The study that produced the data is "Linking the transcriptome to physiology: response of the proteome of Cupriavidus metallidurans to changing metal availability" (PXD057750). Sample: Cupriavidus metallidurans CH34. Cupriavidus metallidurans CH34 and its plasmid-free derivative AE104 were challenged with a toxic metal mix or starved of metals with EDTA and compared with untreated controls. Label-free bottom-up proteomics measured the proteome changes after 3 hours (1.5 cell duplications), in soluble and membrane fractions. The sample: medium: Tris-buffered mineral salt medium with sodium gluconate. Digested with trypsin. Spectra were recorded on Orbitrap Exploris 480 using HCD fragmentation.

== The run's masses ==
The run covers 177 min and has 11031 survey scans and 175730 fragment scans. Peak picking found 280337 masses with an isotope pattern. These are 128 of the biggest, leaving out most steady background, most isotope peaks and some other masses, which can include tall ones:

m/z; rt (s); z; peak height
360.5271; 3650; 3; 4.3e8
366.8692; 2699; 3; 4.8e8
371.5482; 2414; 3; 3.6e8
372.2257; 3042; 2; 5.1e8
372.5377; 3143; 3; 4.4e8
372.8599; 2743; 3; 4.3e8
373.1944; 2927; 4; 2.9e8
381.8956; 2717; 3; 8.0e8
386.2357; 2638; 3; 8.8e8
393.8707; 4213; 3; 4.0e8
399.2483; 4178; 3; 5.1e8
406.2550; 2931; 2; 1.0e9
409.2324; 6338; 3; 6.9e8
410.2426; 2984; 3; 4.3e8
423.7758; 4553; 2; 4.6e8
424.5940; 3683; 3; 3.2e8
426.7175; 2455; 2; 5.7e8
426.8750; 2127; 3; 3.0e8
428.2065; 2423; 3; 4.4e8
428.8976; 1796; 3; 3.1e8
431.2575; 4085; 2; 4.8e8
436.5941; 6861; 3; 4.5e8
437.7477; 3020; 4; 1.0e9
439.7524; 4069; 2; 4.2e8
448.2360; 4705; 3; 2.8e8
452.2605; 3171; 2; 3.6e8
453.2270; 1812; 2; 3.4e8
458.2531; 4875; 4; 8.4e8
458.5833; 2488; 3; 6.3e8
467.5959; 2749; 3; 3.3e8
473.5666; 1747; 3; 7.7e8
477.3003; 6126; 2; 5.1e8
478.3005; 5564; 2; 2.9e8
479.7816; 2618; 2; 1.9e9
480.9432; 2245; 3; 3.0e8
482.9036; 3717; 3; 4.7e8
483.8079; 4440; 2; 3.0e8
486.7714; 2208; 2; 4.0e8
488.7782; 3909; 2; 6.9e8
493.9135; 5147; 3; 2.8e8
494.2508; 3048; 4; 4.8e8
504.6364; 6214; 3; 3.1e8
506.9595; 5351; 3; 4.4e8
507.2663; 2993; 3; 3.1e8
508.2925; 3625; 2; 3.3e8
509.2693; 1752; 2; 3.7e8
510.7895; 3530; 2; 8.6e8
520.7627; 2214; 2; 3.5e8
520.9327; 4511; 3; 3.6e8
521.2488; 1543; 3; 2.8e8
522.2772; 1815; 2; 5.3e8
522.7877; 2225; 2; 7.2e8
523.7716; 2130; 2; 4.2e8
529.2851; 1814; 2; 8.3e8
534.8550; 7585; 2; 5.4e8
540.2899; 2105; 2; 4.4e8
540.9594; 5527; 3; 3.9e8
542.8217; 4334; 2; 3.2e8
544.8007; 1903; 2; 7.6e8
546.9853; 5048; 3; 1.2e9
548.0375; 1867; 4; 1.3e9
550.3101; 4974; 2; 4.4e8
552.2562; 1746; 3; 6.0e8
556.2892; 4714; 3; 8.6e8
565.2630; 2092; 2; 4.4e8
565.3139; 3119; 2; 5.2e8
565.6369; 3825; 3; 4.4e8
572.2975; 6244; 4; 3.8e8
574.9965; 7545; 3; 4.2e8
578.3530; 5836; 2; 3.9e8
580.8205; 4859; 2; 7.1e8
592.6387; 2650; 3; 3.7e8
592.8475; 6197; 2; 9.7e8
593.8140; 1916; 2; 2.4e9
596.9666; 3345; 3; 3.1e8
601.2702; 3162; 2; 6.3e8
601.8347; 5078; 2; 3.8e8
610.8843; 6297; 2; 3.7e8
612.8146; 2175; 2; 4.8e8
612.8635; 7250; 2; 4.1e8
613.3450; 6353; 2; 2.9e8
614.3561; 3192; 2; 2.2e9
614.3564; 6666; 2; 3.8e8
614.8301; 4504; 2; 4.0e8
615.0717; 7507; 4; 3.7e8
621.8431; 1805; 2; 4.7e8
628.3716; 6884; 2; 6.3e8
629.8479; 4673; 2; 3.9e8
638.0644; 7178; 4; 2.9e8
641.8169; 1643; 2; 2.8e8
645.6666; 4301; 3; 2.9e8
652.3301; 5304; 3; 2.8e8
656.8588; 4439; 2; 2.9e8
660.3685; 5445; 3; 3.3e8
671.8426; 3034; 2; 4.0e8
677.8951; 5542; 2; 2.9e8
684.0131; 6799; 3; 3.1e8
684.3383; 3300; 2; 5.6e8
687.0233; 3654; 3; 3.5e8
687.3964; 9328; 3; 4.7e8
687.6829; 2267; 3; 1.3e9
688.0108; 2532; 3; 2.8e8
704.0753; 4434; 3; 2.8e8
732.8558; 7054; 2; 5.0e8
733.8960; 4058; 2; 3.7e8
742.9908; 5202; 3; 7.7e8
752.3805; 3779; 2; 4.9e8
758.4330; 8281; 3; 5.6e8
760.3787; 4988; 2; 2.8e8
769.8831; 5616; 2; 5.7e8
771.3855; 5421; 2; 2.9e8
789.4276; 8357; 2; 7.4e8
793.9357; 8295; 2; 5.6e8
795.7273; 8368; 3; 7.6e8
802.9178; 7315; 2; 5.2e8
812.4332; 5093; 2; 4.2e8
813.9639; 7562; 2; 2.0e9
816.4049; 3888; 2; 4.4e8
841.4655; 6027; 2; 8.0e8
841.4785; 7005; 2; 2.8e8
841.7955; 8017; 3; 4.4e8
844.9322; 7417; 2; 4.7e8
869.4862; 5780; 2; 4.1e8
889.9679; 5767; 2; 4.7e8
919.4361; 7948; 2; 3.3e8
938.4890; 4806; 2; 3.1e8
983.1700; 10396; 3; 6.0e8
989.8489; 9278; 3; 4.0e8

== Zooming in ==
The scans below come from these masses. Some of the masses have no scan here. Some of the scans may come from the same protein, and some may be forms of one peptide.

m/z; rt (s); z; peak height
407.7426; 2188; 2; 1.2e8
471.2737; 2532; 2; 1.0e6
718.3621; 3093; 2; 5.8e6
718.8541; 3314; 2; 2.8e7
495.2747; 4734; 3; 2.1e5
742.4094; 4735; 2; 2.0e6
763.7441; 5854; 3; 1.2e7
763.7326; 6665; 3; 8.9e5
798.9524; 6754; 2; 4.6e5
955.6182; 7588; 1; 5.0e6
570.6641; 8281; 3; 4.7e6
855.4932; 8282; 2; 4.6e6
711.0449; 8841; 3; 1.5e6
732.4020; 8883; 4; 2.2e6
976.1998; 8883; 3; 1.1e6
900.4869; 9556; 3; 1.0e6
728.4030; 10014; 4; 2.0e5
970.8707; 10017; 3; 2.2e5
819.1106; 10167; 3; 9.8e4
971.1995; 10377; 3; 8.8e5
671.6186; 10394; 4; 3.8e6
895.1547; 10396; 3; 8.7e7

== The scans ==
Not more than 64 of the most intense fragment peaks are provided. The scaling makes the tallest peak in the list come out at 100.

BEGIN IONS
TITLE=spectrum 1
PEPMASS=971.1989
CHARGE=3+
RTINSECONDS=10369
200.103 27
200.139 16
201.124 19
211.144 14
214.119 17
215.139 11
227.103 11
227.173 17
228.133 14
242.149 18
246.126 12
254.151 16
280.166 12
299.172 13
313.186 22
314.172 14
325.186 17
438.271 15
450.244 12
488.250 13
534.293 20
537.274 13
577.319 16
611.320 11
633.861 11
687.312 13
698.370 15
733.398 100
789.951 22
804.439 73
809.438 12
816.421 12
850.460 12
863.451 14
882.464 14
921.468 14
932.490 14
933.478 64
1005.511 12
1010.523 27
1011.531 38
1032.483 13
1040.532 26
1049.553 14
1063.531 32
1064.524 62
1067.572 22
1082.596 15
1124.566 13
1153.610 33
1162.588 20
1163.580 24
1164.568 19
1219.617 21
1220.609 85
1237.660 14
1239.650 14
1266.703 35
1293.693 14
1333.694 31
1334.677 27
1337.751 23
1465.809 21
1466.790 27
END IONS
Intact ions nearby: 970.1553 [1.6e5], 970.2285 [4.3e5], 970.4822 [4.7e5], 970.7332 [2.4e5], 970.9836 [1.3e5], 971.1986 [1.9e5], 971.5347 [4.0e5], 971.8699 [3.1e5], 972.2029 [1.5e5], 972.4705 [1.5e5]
Peak assignments: y4 at 450.244, y5 +S at 537.274, y7 +PV at 733.398, y8 +A at 804.439, y9 +Q(deam) at 933.478, y10 +M at 1064.524, y11 +V at 1163.580, y12 +G at 1220.609, y13 +L at 1333.694, b10 at 1040.532, b11 +L at 1153.610, b11++ at 577.319, b12 +I at 1266.703, b12++ at 633.861, b13 +A at 1337.751, b14 +Q at 1465.809, b15++ +L at 789.951, y20-H2O++ at 1049.553, b4-H2O at 325.186, b5-H2O at 438.271, int(AQ) at 200.103, int(SI) at 201.124, int(IP) at 211.144, int(LI) at 227.173, int(QL) at 242.149, int(IAQ) at 313.186, int(PVSGF) at 488.250
Putative IDs:
1. ALASIPSRDELIAQLLGVMQ(deam)APVSGFAR, probability 0.98
Protein: Large ribosomal subunit protein uL10 (rplJ, Q1LI18)

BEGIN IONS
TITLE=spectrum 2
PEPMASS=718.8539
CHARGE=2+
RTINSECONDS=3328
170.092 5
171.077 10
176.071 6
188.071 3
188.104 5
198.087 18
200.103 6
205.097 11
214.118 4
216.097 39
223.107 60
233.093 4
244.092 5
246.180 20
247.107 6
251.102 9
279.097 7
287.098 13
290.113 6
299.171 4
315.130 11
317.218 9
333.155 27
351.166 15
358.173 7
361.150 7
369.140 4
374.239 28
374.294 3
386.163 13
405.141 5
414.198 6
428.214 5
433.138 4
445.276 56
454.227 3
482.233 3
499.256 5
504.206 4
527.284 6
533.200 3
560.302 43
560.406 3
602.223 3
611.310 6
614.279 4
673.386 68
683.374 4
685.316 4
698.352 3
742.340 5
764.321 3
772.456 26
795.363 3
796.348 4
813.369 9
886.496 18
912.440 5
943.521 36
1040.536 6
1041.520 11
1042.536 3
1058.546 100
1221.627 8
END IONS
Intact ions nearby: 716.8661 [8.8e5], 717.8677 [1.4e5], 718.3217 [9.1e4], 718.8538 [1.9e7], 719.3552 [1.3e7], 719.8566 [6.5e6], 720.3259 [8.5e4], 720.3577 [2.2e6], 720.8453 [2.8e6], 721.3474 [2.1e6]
Peak assignments: y2 +VK at 246.180, y3 +A at 317.218, y4 +G at 374.239, y5 +A at 445.276, y6 +D at 560.302, y7 +L at 673.386, y8 +V at 772.456, y9 +N at 886.496, y10 +G at 943.521, y11 +N(deam) at 1058.546, y12++ +Y at 611.310, b3 +AGS at 216.097, b8 at 764.321, y11-H2O at 1040.536, y11-NH3 at 1041.520, b3-H2O at 198.087, b4-H2O at 361.150, b6-H2O at 533.200, a3 at 188.104, int(AGA) at 200.103, int(NV) at 214.118, int(SY-CO) at 223.107, int(SY-H2O) at 233.093, int(DAG) at 244.092, int(SY) at 251.102, int(YN(deam)) at 279.097, int(N(deam)GN) at 287.098, int(AGAV) at 299.171, int(DAGA) at 315.130, int(N(deam)GNV) at 386.163
Putative IDs:
1. AGSYN(deam)GNVLDAGAVK, probability 0.99
Protein: Large ribosomal subunit protein uL10 (rplJ, Q1LI18)

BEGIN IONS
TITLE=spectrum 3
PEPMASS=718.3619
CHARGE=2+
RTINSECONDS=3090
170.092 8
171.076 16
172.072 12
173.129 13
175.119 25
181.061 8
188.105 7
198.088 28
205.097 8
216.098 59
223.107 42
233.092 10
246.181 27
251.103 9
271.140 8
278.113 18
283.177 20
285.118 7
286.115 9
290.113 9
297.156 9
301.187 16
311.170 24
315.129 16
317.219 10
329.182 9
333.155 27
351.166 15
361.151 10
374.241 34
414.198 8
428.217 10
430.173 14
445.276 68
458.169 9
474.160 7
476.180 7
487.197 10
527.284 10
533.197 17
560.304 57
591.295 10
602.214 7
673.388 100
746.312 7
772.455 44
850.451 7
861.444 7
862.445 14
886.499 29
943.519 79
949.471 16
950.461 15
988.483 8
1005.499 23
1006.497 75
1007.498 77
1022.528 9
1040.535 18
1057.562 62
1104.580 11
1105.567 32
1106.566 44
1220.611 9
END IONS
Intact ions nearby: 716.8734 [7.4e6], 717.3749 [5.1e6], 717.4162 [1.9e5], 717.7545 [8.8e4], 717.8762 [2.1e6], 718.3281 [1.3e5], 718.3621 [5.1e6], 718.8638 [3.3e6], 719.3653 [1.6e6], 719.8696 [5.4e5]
Against scan 2, the neutral mass is about 0.98 Da lighter. The peaks in common include scan 2's y3, y4, y5, y6, y7, y8, y9 and y10. Shifted by that mass: scan 2's y11 to 1057.562.
Peak assignments: y2 +VK at 246.181, y3 +A at 317.219, y4 +G at 374.241, y5 +A at 445.276, y6 +D at 560.304, y7 +L at 673.388, y8 +V at 772.455, y9 +N at 886.499, y10 +G at 943.519, y11 +N at 1057.562, b3 +AGS at 216.098, y11-NH3 at 1040.535, b3-H2O at 198.088, b4-H2O at 361.151, b5-NH3 at 476.180, b6-NH3 at 533.197, b8-NH3 at 746.312, a3 at 188.105, int(NG) at 172.072, int(SY-CO) at 223.107, int(SY-H2O) at 233.092, int(SY) at 251.103, int(GNV) at 271.140, int(YN) at 278.113, int(NGN) at 286.115, int(DAGA) at 315.129
Putative IDs:
1. AGSYNGNVLDAGAVK, probability 0.99
Protein: Large ribosomal subunit protein uL10 (rplJ, Q1LI18)

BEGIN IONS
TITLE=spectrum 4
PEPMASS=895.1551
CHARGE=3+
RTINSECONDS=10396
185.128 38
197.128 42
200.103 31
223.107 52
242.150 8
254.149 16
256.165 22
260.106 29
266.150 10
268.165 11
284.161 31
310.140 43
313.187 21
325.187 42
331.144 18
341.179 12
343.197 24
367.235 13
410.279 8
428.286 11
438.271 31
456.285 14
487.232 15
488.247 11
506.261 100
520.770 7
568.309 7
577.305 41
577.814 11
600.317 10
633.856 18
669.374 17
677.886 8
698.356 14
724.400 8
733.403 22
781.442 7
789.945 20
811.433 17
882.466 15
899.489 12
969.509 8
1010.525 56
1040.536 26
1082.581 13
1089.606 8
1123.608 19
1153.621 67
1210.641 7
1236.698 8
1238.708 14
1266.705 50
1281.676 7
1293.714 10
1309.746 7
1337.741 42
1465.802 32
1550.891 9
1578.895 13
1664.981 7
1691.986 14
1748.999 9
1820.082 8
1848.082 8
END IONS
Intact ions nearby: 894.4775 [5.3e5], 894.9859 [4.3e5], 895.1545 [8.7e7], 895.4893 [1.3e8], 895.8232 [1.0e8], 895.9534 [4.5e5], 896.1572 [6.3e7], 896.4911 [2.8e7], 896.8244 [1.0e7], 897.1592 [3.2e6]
Compared with scan 1, the neutral mass is about 228.13 Da lighter. The peaks in common include that scan's b10, b11, b12, b12++, b13, b14 and b15++.
Peak assignments: y2 +GF at 223.107, y3 +S at 310.140, y5 +PV at 506.261, b2 +AL at 185.128, b3 +A at 256.165, b4 +S at 343.197, b5 +I at 456.285, b10 at 1040.536, b10++ at 520.770, b11 +L at 1153.621, b12 +I at 1266.705, b12++ at 633.856, b13 +A at 1337.741, b13++ at 669.374, b14 +Q at 1465.802, b14++ at 733.403, b15 +L at 1578.895, b15++ at 789.945, b17 +LG at 1748.999, b21++ at 1089.606, y5-H2O at 488.247, b4-H2O at 325.187, b5-H2O at 438.271, b11-H2O++ at 568.309, b14-H2O++ at 724.400, a5 at 428.286, a12 at 1238.708, a13 at 1309.746, a15 at 1550.891, int(PV) at 197.128, int(AQ) at 200.103, int(QL) at 242.150, int(MQ) at 260.106, int(PVS-H2O) at 266.150, int(APV) at 268.165, int(PVS) at 284.161, int(IAQ) at 313.187, int(MQA) at 331.144, int(PVSG) at 341.179
Putative IDs:
1. ALASIPSRDELIAQLLGVMQAPVSGF, probability 0.99
Protein: Large ribosomal subunit protein uL10 (rplJ, Q1LI18)

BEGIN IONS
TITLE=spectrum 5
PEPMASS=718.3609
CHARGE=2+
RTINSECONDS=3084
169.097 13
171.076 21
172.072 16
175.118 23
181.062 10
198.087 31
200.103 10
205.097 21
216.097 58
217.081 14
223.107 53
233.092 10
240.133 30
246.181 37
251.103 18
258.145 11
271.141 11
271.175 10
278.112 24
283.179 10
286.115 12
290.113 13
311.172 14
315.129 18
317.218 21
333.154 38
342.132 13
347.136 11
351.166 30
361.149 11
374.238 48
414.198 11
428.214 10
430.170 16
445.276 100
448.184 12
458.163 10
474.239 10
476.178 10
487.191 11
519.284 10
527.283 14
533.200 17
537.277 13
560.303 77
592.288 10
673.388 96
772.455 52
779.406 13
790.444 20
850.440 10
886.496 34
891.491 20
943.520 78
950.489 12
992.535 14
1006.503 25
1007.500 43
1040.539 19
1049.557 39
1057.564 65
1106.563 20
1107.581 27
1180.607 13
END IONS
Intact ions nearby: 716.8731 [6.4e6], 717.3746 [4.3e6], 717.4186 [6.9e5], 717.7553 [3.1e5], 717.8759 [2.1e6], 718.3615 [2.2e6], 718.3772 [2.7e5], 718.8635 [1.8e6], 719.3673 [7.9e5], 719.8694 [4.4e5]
The same precursor as scan 3 and at about the same time. Shared peaks include that scan's y4, y5, y6, y7, y8, y9, y10 and y11.
Peak assignments: y2 +VK at 246.181, y3 +A at 317.218, y4 +G at 374.238, y5 +A at 445.276, y6 +D at 560.303, y7 +L at 673.388, y8 +V at 772.455, y9 +N at 886.496, y10 +G at 943.520, y11 +N at 1057.564, b3 +AGS at 216.097, y11-NH3 at 1040.539, b3-H2O at 198.087, b4-H2O at 361.149, b5-NH3 at 476.178, b6-NH3 at 533.200, int(NG) at 172.072, int(AGA) at 200.103, int(SY-CO) at 223.107, int(SY-H2O) at 233.092, int(SY) at 251.103, int(GNV) at 271.141, int(YN) at 278.112, int(NGN) at 286.115, int(DAGA) at 315.129
Putative IDs:
1. AGSYNGNVLDAGAVK, probability 0.99
Protein: Large ribosomal subunit protein uL10 (rplJ, Q1LI18)

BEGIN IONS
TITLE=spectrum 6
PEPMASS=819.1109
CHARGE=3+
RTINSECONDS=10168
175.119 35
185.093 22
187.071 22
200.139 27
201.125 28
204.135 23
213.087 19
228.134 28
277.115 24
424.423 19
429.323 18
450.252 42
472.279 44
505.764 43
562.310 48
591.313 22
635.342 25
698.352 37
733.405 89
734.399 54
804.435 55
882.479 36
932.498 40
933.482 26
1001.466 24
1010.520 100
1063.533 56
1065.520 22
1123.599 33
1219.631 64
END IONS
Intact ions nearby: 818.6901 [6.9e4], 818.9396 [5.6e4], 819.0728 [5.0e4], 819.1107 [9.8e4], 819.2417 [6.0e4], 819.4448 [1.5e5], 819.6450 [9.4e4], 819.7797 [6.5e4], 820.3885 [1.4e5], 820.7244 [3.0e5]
Against scan 1, the neutral mass is about 456.26 Da lighter. Recurring here: that scan's y4, y7 and y8.
Peak assignments: y1 +R at 175.119, y4 +GFA at 450.252, y7 +PVS at 733.405, y8 +A at 804.435, y9 +Q at 932.498, y10 +M at 1063.533, y12 +GV at 1219.631, b2 +PS at 185.093, b6 at 698.352, b8 +IA at 882.479, b9 +Q at 1010.520, b9++ at 505.764, b10 +L at 1123.599, b10++ at 562.310
Putative IDs:
1. PSRDELIAQLLGVMQAPVSGFAR, probability 0.99
Protein: Large ribosomal subunit protein uL10 (rplJ, Q1LI18)

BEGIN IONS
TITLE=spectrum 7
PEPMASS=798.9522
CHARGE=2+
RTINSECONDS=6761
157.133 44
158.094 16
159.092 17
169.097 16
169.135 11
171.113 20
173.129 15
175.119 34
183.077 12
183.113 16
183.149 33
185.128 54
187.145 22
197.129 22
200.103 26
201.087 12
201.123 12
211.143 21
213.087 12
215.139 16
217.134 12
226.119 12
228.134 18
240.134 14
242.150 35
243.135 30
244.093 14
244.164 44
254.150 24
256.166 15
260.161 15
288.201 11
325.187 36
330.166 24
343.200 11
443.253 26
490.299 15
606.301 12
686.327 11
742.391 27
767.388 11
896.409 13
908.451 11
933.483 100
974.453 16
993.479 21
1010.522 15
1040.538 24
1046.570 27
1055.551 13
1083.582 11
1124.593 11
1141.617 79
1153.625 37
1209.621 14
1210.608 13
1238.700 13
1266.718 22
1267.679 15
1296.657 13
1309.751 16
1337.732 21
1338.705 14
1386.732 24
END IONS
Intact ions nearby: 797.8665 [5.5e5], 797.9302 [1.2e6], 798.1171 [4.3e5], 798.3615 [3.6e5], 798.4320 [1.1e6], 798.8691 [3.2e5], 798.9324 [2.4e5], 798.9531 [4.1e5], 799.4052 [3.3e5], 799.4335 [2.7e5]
Compared with scan 4, the neutral mass is about 1086.55 Da lighter. Shared peaks include scan 4's b2, b3, b4, b10, b11, b12 and b13.
Peak assignments: y2 +QL at 260.161, y10 at 1141.617, b2 +AL at 185.128, b3 +A at 256.166, b4 +S at 343.200, b10 at 1040.538, b11 +L at 1153.625, b12 +I at 1266.718, b13 +A at 1337.732, y2-H2O at 242.150, y2-NH3 at 243.135, y10-NH3 at 1124.593, b4-H2O at 325.187, a2 at 157.133, a13 at 1309.751
Putative IDs:
1. ALASIPSRDELIAQL, probability 0.99
Protein: Large ribosomal subunit protein uL10 (rplJ, Q1LI18)

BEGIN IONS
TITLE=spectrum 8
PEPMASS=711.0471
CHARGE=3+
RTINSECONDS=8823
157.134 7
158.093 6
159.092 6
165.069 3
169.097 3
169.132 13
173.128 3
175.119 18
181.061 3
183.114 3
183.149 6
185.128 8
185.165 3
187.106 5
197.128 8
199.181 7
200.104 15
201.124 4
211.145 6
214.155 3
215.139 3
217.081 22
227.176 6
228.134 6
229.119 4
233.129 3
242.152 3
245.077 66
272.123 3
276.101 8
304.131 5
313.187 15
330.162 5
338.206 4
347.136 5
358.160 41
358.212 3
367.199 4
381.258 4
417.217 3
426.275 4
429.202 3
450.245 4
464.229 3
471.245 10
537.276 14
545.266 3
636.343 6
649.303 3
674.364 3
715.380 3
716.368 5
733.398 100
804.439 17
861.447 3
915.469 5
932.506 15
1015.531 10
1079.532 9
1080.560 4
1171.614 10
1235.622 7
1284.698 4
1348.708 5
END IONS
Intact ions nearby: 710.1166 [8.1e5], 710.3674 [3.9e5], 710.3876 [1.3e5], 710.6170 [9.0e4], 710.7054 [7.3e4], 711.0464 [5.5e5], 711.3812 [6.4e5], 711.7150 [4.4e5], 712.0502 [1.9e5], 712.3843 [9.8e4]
Relative to scan 6, the neutral mass is about 324.19 Da lighter. Recurring here: scan 6's y1, y4, y7, y8 and y9.
Peak assignments: y1 +R at 175.119, y4 +GFA at 450.245, y5 +S at 537.276, y6 +V at 636.343, y7 +P at 733.398, y7++ at 367.199, y8 +A at 804.439, y9 +Q at 932.506, y10 +M(ox) at 1079.532, y12 +GV at 1235.622, y13 +L at 1348.708, b2 +DE at 245.077, b3 +L at 358.160, b4 +I at 471.245, y1-NH3 at 158.093, y7-H2O at 715.380, y7-NH3 at 716.368, y9-NH3 at 915.469, y10-CH4SO at 1015.531, y12-CH4SO at 1171.614, y13-CH4SO at 1284.698, a2 at 217.081, a3 at 330.162, int(IA-CO) at 157.134, int(AP) at 169.097, int(PV-CO) at 169.132, int(IA) at 185.128, int(VS) at 187.106, int(PV) at 197.128, int(LI-CO) at 199.181, int(AQ) at 200.104, int(QL-CO) at 214.155, int(LI) at 227.176, int(QL) at 242.152, int(M(ox)Q) at 276.101, int(GVM(ox)) at 304.131, int(IAQ) at 313.187, int(M(ox)QA) at 347.136, int(LGVM(ox)) at 417.217
Putative IDs:
1. DELIAQLLGVM(ox)QAPVSGFAR, probability 0.99
Protein: Large ribosomal subunit protein uL10 (rplJ, Q1LI18)

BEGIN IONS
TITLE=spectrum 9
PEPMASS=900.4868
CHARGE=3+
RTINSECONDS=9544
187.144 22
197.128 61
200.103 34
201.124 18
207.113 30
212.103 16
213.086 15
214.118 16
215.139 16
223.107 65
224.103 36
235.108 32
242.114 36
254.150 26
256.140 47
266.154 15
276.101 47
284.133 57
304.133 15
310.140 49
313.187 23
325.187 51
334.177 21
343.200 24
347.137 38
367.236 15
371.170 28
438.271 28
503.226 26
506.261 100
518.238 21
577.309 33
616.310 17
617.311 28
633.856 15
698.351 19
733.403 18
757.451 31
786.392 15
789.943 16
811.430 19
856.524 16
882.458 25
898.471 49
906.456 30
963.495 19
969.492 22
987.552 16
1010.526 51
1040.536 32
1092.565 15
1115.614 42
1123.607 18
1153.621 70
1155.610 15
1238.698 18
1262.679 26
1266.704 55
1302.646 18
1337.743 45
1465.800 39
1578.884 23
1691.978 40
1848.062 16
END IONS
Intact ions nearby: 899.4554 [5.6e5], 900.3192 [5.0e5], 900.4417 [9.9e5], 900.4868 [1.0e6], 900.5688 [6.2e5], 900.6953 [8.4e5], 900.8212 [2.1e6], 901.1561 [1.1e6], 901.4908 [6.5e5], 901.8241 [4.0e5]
Relative to scan 4, this peptide measures about 16.00 Da heavier. The peaks in common include scan 4's b13, b14, b14++, b15, b15++, y2, y3 and y5.
Peak assignments: y2 +GF at 223.107, y3 +S at 310.140, y5 +PV at 506.261, b4 at 343.200, b10 at 1040.536, b11 +L at 1153.621, b12 +I at 1266.704, b12++ at 633.856, b13 +A at 1337.743, b14 +Q at 1465.800, b14++ at 733.403, b15 +L at 1578.884, b15++ at 789.943, b16 +L at 1691.978, b18 +GV at 1848.062, b4-H2O at 325.187, b5-H2O at 438.271, int(GVM(ox)) at 304.133, int(IAQ) at 313.187, int(M(ox)QA) at 347.137, int(PSRDEL) at 698.351
Putative IDs:
1. ALASIPSRDELIAQLLGVM(ox)QAPVSGF, probability 0.98
Protein: Large ribosomal subunit protein uL10 (rplJ, Q1LI18)

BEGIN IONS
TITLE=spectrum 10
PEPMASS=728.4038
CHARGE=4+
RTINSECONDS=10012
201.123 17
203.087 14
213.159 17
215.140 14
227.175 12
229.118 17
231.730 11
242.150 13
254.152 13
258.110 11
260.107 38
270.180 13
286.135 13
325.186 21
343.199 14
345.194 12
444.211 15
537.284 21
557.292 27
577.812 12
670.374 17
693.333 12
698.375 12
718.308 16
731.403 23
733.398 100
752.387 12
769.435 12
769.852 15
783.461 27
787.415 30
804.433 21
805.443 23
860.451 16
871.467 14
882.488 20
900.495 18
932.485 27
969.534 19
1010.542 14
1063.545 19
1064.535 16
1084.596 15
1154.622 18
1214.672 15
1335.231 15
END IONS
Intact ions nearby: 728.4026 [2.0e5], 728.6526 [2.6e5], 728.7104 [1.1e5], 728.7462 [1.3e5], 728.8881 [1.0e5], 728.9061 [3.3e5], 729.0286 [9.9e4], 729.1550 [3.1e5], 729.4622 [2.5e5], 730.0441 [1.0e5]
Compared with scan 1, the neutral mass is about 0.99 Da lighter. Recurring here: that scan's y5, y7 and y8. Shifted by that mass: that scan's y9 to 932.485, y10 to 1063.545.
Peak assignments: y5 at 537.284, y7 +PV at 733.398, y8 +A at 804.433, y9 +Q at 932.485, y10 +M at 1063.545, y15++ at 787.415, b4 at 343.199, b4-H2O at 325.186, int(LGV) at 270.180
Putative IDs:
1. ALASIPSRDELIAQLLGVMQAPVSGFAR, probability 0.90
Protein: Large ribosomal subunit protein uL10 (rplJ, Q1LI18)

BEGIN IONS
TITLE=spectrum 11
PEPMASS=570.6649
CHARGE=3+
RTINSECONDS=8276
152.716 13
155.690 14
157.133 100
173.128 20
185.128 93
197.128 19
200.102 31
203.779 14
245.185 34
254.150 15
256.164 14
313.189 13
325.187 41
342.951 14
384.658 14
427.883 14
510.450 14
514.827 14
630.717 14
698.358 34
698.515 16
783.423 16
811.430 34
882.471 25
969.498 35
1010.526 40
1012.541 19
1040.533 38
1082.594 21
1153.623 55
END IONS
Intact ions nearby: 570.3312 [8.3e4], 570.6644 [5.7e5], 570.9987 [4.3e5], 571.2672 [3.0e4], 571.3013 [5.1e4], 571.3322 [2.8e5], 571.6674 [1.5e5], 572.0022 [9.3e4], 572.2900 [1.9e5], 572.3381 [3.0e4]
Against scan 7, this peptide measures about 113.08 Da heavier. Recurring here: that scan's b2, b3, b10 and b11.
Peak assignments: y2 +LL at 245.185, b2 +AL at 185.128, b3 +A at 256.164, b10 at 1040.533, b11 +L at 1153.623, b4-H2O at 325.187, a2 at 157.133, a10 at 1012.541, int(AQ) at 200.102, int(IAQ) at 313.189
Putative IDs:
1. ALASIPSRDELIAQLL, probability 0.90
Protein: Large ribosomal subunit protein uL10 (rplJ, Q1LI18)

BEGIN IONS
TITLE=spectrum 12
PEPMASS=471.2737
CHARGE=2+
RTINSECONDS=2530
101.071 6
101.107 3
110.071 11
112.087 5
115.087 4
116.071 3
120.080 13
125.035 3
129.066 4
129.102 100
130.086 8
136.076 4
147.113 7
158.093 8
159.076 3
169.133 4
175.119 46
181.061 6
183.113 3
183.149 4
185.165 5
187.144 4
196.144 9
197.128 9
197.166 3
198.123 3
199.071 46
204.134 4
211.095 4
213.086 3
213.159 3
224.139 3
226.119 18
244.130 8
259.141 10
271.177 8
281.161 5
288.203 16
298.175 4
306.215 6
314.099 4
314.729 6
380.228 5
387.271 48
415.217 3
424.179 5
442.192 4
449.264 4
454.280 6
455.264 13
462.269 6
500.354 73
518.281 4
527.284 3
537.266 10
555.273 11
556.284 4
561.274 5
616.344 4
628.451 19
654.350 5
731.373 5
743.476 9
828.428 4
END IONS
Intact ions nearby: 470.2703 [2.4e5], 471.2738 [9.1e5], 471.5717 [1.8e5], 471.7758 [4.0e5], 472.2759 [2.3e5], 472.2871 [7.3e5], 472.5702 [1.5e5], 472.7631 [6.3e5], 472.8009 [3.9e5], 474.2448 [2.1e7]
Peak assignments: y1 +R at 175.119, y2 +L at 288.203, y3 +V at 387.271, y4 +L at 500.354, y5 +K at 628.451, y5++ at 314.729, y6 +D at 743.476, b2 +TN(-nh3) at 199.071, b3 +D at 314.099, b4 +K at 442.192, b5 +L at 555.273, b6 +V at 654.350, y1-NH3 at 158.093, y2-NH3 at 271.177, y5-NH3++ at 306.215, b2-H2O at 181.061, b4-H2O at 424.179, b4-NH3++ at 213.086, b5-H2O at 537.266, a5 at 527.284, parent-H2O++ at 462.269, int(LV-CO) at 185.165, int(LV) at 213.159, int(DK) at 244.130, immonium K at 101.107, immonium R-NH3 at 112.087
Putative IDs:
1. TN(-nh3)DKLVLR, probability 0.75
Protein: Large ribosomal subunit protein uL10 (rplJ, Q1LI18), if the peptide is right

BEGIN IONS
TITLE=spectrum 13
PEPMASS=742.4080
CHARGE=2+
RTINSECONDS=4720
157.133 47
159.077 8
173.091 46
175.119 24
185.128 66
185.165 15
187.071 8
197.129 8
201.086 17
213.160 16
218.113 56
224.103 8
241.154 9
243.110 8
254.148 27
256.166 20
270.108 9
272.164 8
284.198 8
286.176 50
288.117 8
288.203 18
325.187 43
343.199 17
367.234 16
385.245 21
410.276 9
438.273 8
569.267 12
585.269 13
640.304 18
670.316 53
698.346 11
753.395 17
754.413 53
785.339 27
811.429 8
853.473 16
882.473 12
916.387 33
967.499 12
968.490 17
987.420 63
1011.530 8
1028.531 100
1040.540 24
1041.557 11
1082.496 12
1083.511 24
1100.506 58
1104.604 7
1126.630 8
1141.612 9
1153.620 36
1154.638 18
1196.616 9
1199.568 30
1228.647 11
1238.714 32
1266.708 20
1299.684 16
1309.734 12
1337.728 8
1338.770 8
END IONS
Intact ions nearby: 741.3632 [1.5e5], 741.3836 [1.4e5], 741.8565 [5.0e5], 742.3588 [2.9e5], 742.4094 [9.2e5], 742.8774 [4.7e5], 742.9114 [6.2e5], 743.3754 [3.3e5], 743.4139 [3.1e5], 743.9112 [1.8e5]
Compared with scan 7, the neutral mass is about 113.09 Da lighter. Recurring here: scan 7's b2, b3, b4, b10, b11, b12 and b13. Shifted by that mass: that scan's y10 to 1028.531 (y9 here).
Peak assignments: y2 +AQ at 218.113, y9 at 1028.531, y10 +I at 1141.612, y11 +S at 1228.647, y12 +A at 1299.684, b2 +AL at 185.128, b3 +A at 256.166, b4 +S at 343.199, b10 at 1040.540, b11 +L at 1153.620, b12 +I at 1266.708, b13 +A at 1337.728, y2-NH3 at 201.086, y9-NH3 at 1011.530, b4-H2O at 325.187, b5-H2O at 438.273, a2 at 157.133, a12 at 1238.714, int(LASI) at 385.245, int(PSRDEL) at 698.346
Putative IDs:
1. ALASIPSRDELIAQ, probability 0.99
Protein: Large ribosomal subunit protein uL10 (rplJ, Q1LI18)

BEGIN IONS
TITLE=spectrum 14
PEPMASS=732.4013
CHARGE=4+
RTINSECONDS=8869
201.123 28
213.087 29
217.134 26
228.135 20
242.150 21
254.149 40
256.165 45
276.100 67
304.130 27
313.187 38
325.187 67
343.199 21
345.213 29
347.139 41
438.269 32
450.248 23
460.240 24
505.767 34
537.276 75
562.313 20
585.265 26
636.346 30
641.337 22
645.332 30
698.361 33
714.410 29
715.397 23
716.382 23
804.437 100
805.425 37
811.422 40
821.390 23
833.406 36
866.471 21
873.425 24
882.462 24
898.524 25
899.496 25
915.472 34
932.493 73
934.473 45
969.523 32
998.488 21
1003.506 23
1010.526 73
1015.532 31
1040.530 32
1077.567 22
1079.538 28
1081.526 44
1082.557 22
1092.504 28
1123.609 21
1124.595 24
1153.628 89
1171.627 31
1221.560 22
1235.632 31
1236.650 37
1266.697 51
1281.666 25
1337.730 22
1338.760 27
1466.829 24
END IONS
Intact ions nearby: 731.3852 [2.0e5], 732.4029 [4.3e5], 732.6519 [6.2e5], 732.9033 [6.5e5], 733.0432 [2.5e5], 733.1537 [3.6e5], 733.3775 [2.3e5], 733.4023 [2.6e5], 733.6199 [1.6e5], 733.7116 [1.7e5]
Relative to scan 10, this peptide measures about 15.99 Da heavier. The peaks in common include scan 10's b4, y5, y8 and y9. Moved by the same mass: scan 10's y10 to 1079.538.
Peak assignments: y4 at 450.248, y5 +S at 537.276, y6 +V at 636.346, y8 +AP at 804.437, y9 +Q at 932.493, y10 +M(ox) at 1079.538, y12 +GV at 1235.632, b3 +ALA at 256.165, b4 +S at 343.199, b10 at 1040.530, b11 +L at 1153.628, b12 +I at 1266.697, b13 +A at 1337.730, y7-H2O at 715.397, y7-NH3 at 716.382, y9-NH3 at 915.472, y10-CH4SO at 1015.532, y12-CH4SO at 1171.627, b4-H2O at 325.187, b5-H2O at 438.269, b17-NH3++ at 866.471, int(GVM(ox)) at 304.130, int(IAQ) at 313.187, int(M(ox)QA) at 347.139, int(PSRDE) at 585.265
Putative IDs:
1. ALASIPSRDELIAQLLGVM(ox)QAPVSGFAR, probability 0.90
Protein: Large ribosomal subunit protein uL10 (rplJ, Q1LI18)

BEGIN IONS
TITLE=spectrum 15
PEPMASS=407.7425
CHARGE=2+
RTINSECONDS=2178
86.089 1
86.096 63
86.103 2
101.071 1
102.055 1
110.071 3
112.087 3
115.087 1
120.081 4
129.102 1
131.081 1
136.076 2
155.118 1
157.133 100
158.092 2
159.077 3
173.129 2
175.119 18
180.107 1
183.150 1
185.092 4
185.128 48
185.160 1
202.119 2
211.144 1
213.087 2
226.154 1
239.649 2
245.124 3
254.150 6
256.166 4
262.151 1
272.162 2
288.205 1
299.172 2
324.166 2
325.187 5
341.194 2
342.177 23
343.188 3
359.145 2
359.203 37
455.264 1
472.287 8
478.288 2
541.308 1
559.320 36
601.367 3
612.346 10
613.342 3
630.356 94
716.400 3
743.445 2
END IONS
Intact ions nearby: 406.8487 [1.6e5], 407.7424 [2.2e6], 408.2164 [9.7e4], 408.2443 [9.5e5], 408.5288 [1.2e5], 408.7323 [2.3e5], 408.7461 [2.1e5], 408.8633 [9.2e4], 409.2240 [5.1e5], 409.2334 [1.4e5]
Relative to scan 13, this peptide measures about 669.33 Da lighter. Recurring here: that scan's b2 and b3. Shifted by that mass: scan 13's y9 to 359.203 (y3 here), y10 to 472.287 (y4 here), y11 to 559.320 (y5 here), y12 to 630.356 (y6 here).
Peak assignments: y1 +R at 175.119, y2 +S at 262.151, y3 +P at 359.203, y4 +I at 472.287, y5 +S at 559.320, y6 +A at 630.356, y7 +L at 743.445, b2 +AL at 185.128, b3 +A at 256.166, y1-NH3 at 158.092, y2-NH3 at 245.124, y3-H2O at 341.194, y3-NH3 at 342.177, y4-NH3 at 455.264, y5-H2O at 541.308, y6-H2O at 612.346, b4-H2O at 325.187, a2 at 157.133, int(AS-CO) at 131.081, int(AS) at 159.077, int(IP-CO) at 183.150, int(PS) at 185.092, int(IP) at 211.144, int(LAS-H2O) at 254.150, int(LAS) at 272.162, immonium L/I at 86.096, immonium R-NH3 at 112.087
Putative IDs:
1. ALASIPSR, probability 0.99
Protein: Large ribosomal subunit protein uL10 (rplJ, Q1LI18)

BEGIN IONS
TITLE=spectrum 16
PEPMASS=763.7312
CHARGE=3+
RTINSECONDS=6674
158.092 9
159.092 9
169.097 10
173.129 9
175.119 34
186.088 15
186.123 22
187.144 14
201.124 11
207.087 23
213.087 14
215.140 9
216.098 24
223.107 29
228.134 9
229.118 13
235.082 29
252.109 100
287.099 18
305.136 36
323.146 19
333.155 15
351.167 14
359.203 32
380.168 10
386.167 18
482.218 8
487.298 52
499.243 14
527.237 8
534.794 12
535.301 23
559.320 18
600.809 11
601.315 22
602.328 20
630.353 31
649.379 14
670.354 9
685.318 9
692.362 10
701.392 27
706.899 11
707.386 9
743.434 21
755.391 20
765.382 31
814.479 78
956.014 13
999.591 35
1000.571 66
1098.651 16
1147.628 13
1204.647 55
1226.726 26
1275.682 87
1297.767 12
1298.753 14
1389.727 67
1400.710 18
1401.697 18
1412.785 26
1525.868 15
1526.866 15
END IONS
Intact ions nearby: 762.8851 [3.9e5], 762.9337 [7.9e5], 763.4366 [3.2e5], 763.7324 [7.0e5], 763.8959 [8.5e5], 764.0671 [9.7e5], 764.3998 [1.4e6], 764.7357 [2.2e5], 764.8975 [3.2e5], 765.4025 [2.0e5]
Relative to scan 3, this peptide measures about 853.46 Da heavier. Shared peaks include that scan's b3. Moved by the same mass: scan 3's y5 to 1298.753 (y13 here), y7 to 1526.866 (y15 here).
Peak assignments: y1 +R at 175.119, y3 +PS at 359.203, y5 +SI at 559.320, y6 +A at 630.353, y7 +L at 743.434, y8 +A at 814.479, y9 +K(cm) at 1000.571, y13 at 1298.753, y14++ +D at 707.386, y15 +L at 1526.866, y19++ at 956.014, b3 +AGS at 216.098, y1-NH3 at 158.092, y4-NH3++ at 228.134
Putative IDs:
1. AGSYNGNVLDAGAVK(cm)ALASIPSR, probability 0.75
Protein: Large ribosomal subunit protein uL10 (rplJ, Q1LI18), if the peptide is right

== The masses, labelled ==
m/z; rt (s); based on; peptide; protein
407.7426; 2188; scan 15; ALASIPSR; rplJ
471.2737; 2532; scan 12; TN(-nh3)DKLVLR (uncertain); rplJ, if the peptide is right
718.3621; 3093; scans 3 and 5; AGSYNGNVLDAGAVK; rplJ
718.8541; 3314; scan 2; AGSYN(deam)GNVLDAGAVK; rplJ
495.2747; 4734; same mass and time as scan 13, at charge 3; ALASIPSRDELIAQ; rplJ
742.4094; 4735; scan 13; ALASIPSRDELIAQ; rplJ
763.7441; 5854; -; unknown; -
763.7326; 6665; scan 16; AGSYNGNVLDAGAVK(cm)ALASIPSR (uncertain); rplJ, if the peptide is right
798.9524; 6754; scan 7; ALASIPSRDELIAQL; rplJ
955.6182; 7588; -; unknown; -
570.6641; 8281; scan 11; ALASIPSRDELIAQLL; rplJ
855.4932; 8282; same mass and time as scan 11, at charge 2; ALASIPSRDELIAQLL; rplJ
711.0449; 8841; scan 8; DELIAQLLGVM(ox)QAPVSGFAR; rplJ
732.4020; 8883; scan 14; ALASIPSRDELIAQLLGVM(ox)QAPVSGFAR; rplJ
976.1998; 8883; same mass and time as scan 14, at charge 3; ALASIPSRDELIAQLLGVM(ox)QAPVSGFAR; rplJ
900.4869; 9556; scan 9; ALASIPSRDELIAQLLGVM(ox)QAPVSGF; rplJ
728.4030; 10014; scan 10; ALASIPSRDELIAQLLGVMQAPVSGFAR; rplJ
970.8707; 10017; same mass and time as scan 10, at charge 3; ALASIPSRDELIAQLLGVMQAPVSGFAR; rplJ
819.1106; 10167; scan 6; PSRDELIAQLLGVMQAPVSGFAR; rplJ
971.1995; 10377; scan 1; ALASIPSRDELIAQLLGVMQ(deam)APVSGFAR; rplJ
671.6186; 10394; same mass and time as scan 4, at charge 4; ALASIPSRDELIAQLLGVMQAPVSGF; rplJ
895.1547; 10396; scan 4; ALASIPSRDELIAQLLGVMQAPVSGF; rplJ

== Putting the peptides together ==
- Scans 1, 2, 3, 4, 5, 6, 7, 8, 9, 10, 11, 13, 14 and 15: 9 peptides of Large ribosomal subunit protein uL10 (rplJ, Q1LI18). These scans cover residues 109-151 of its 173 residues. Scans 12 and 16 may belong here too.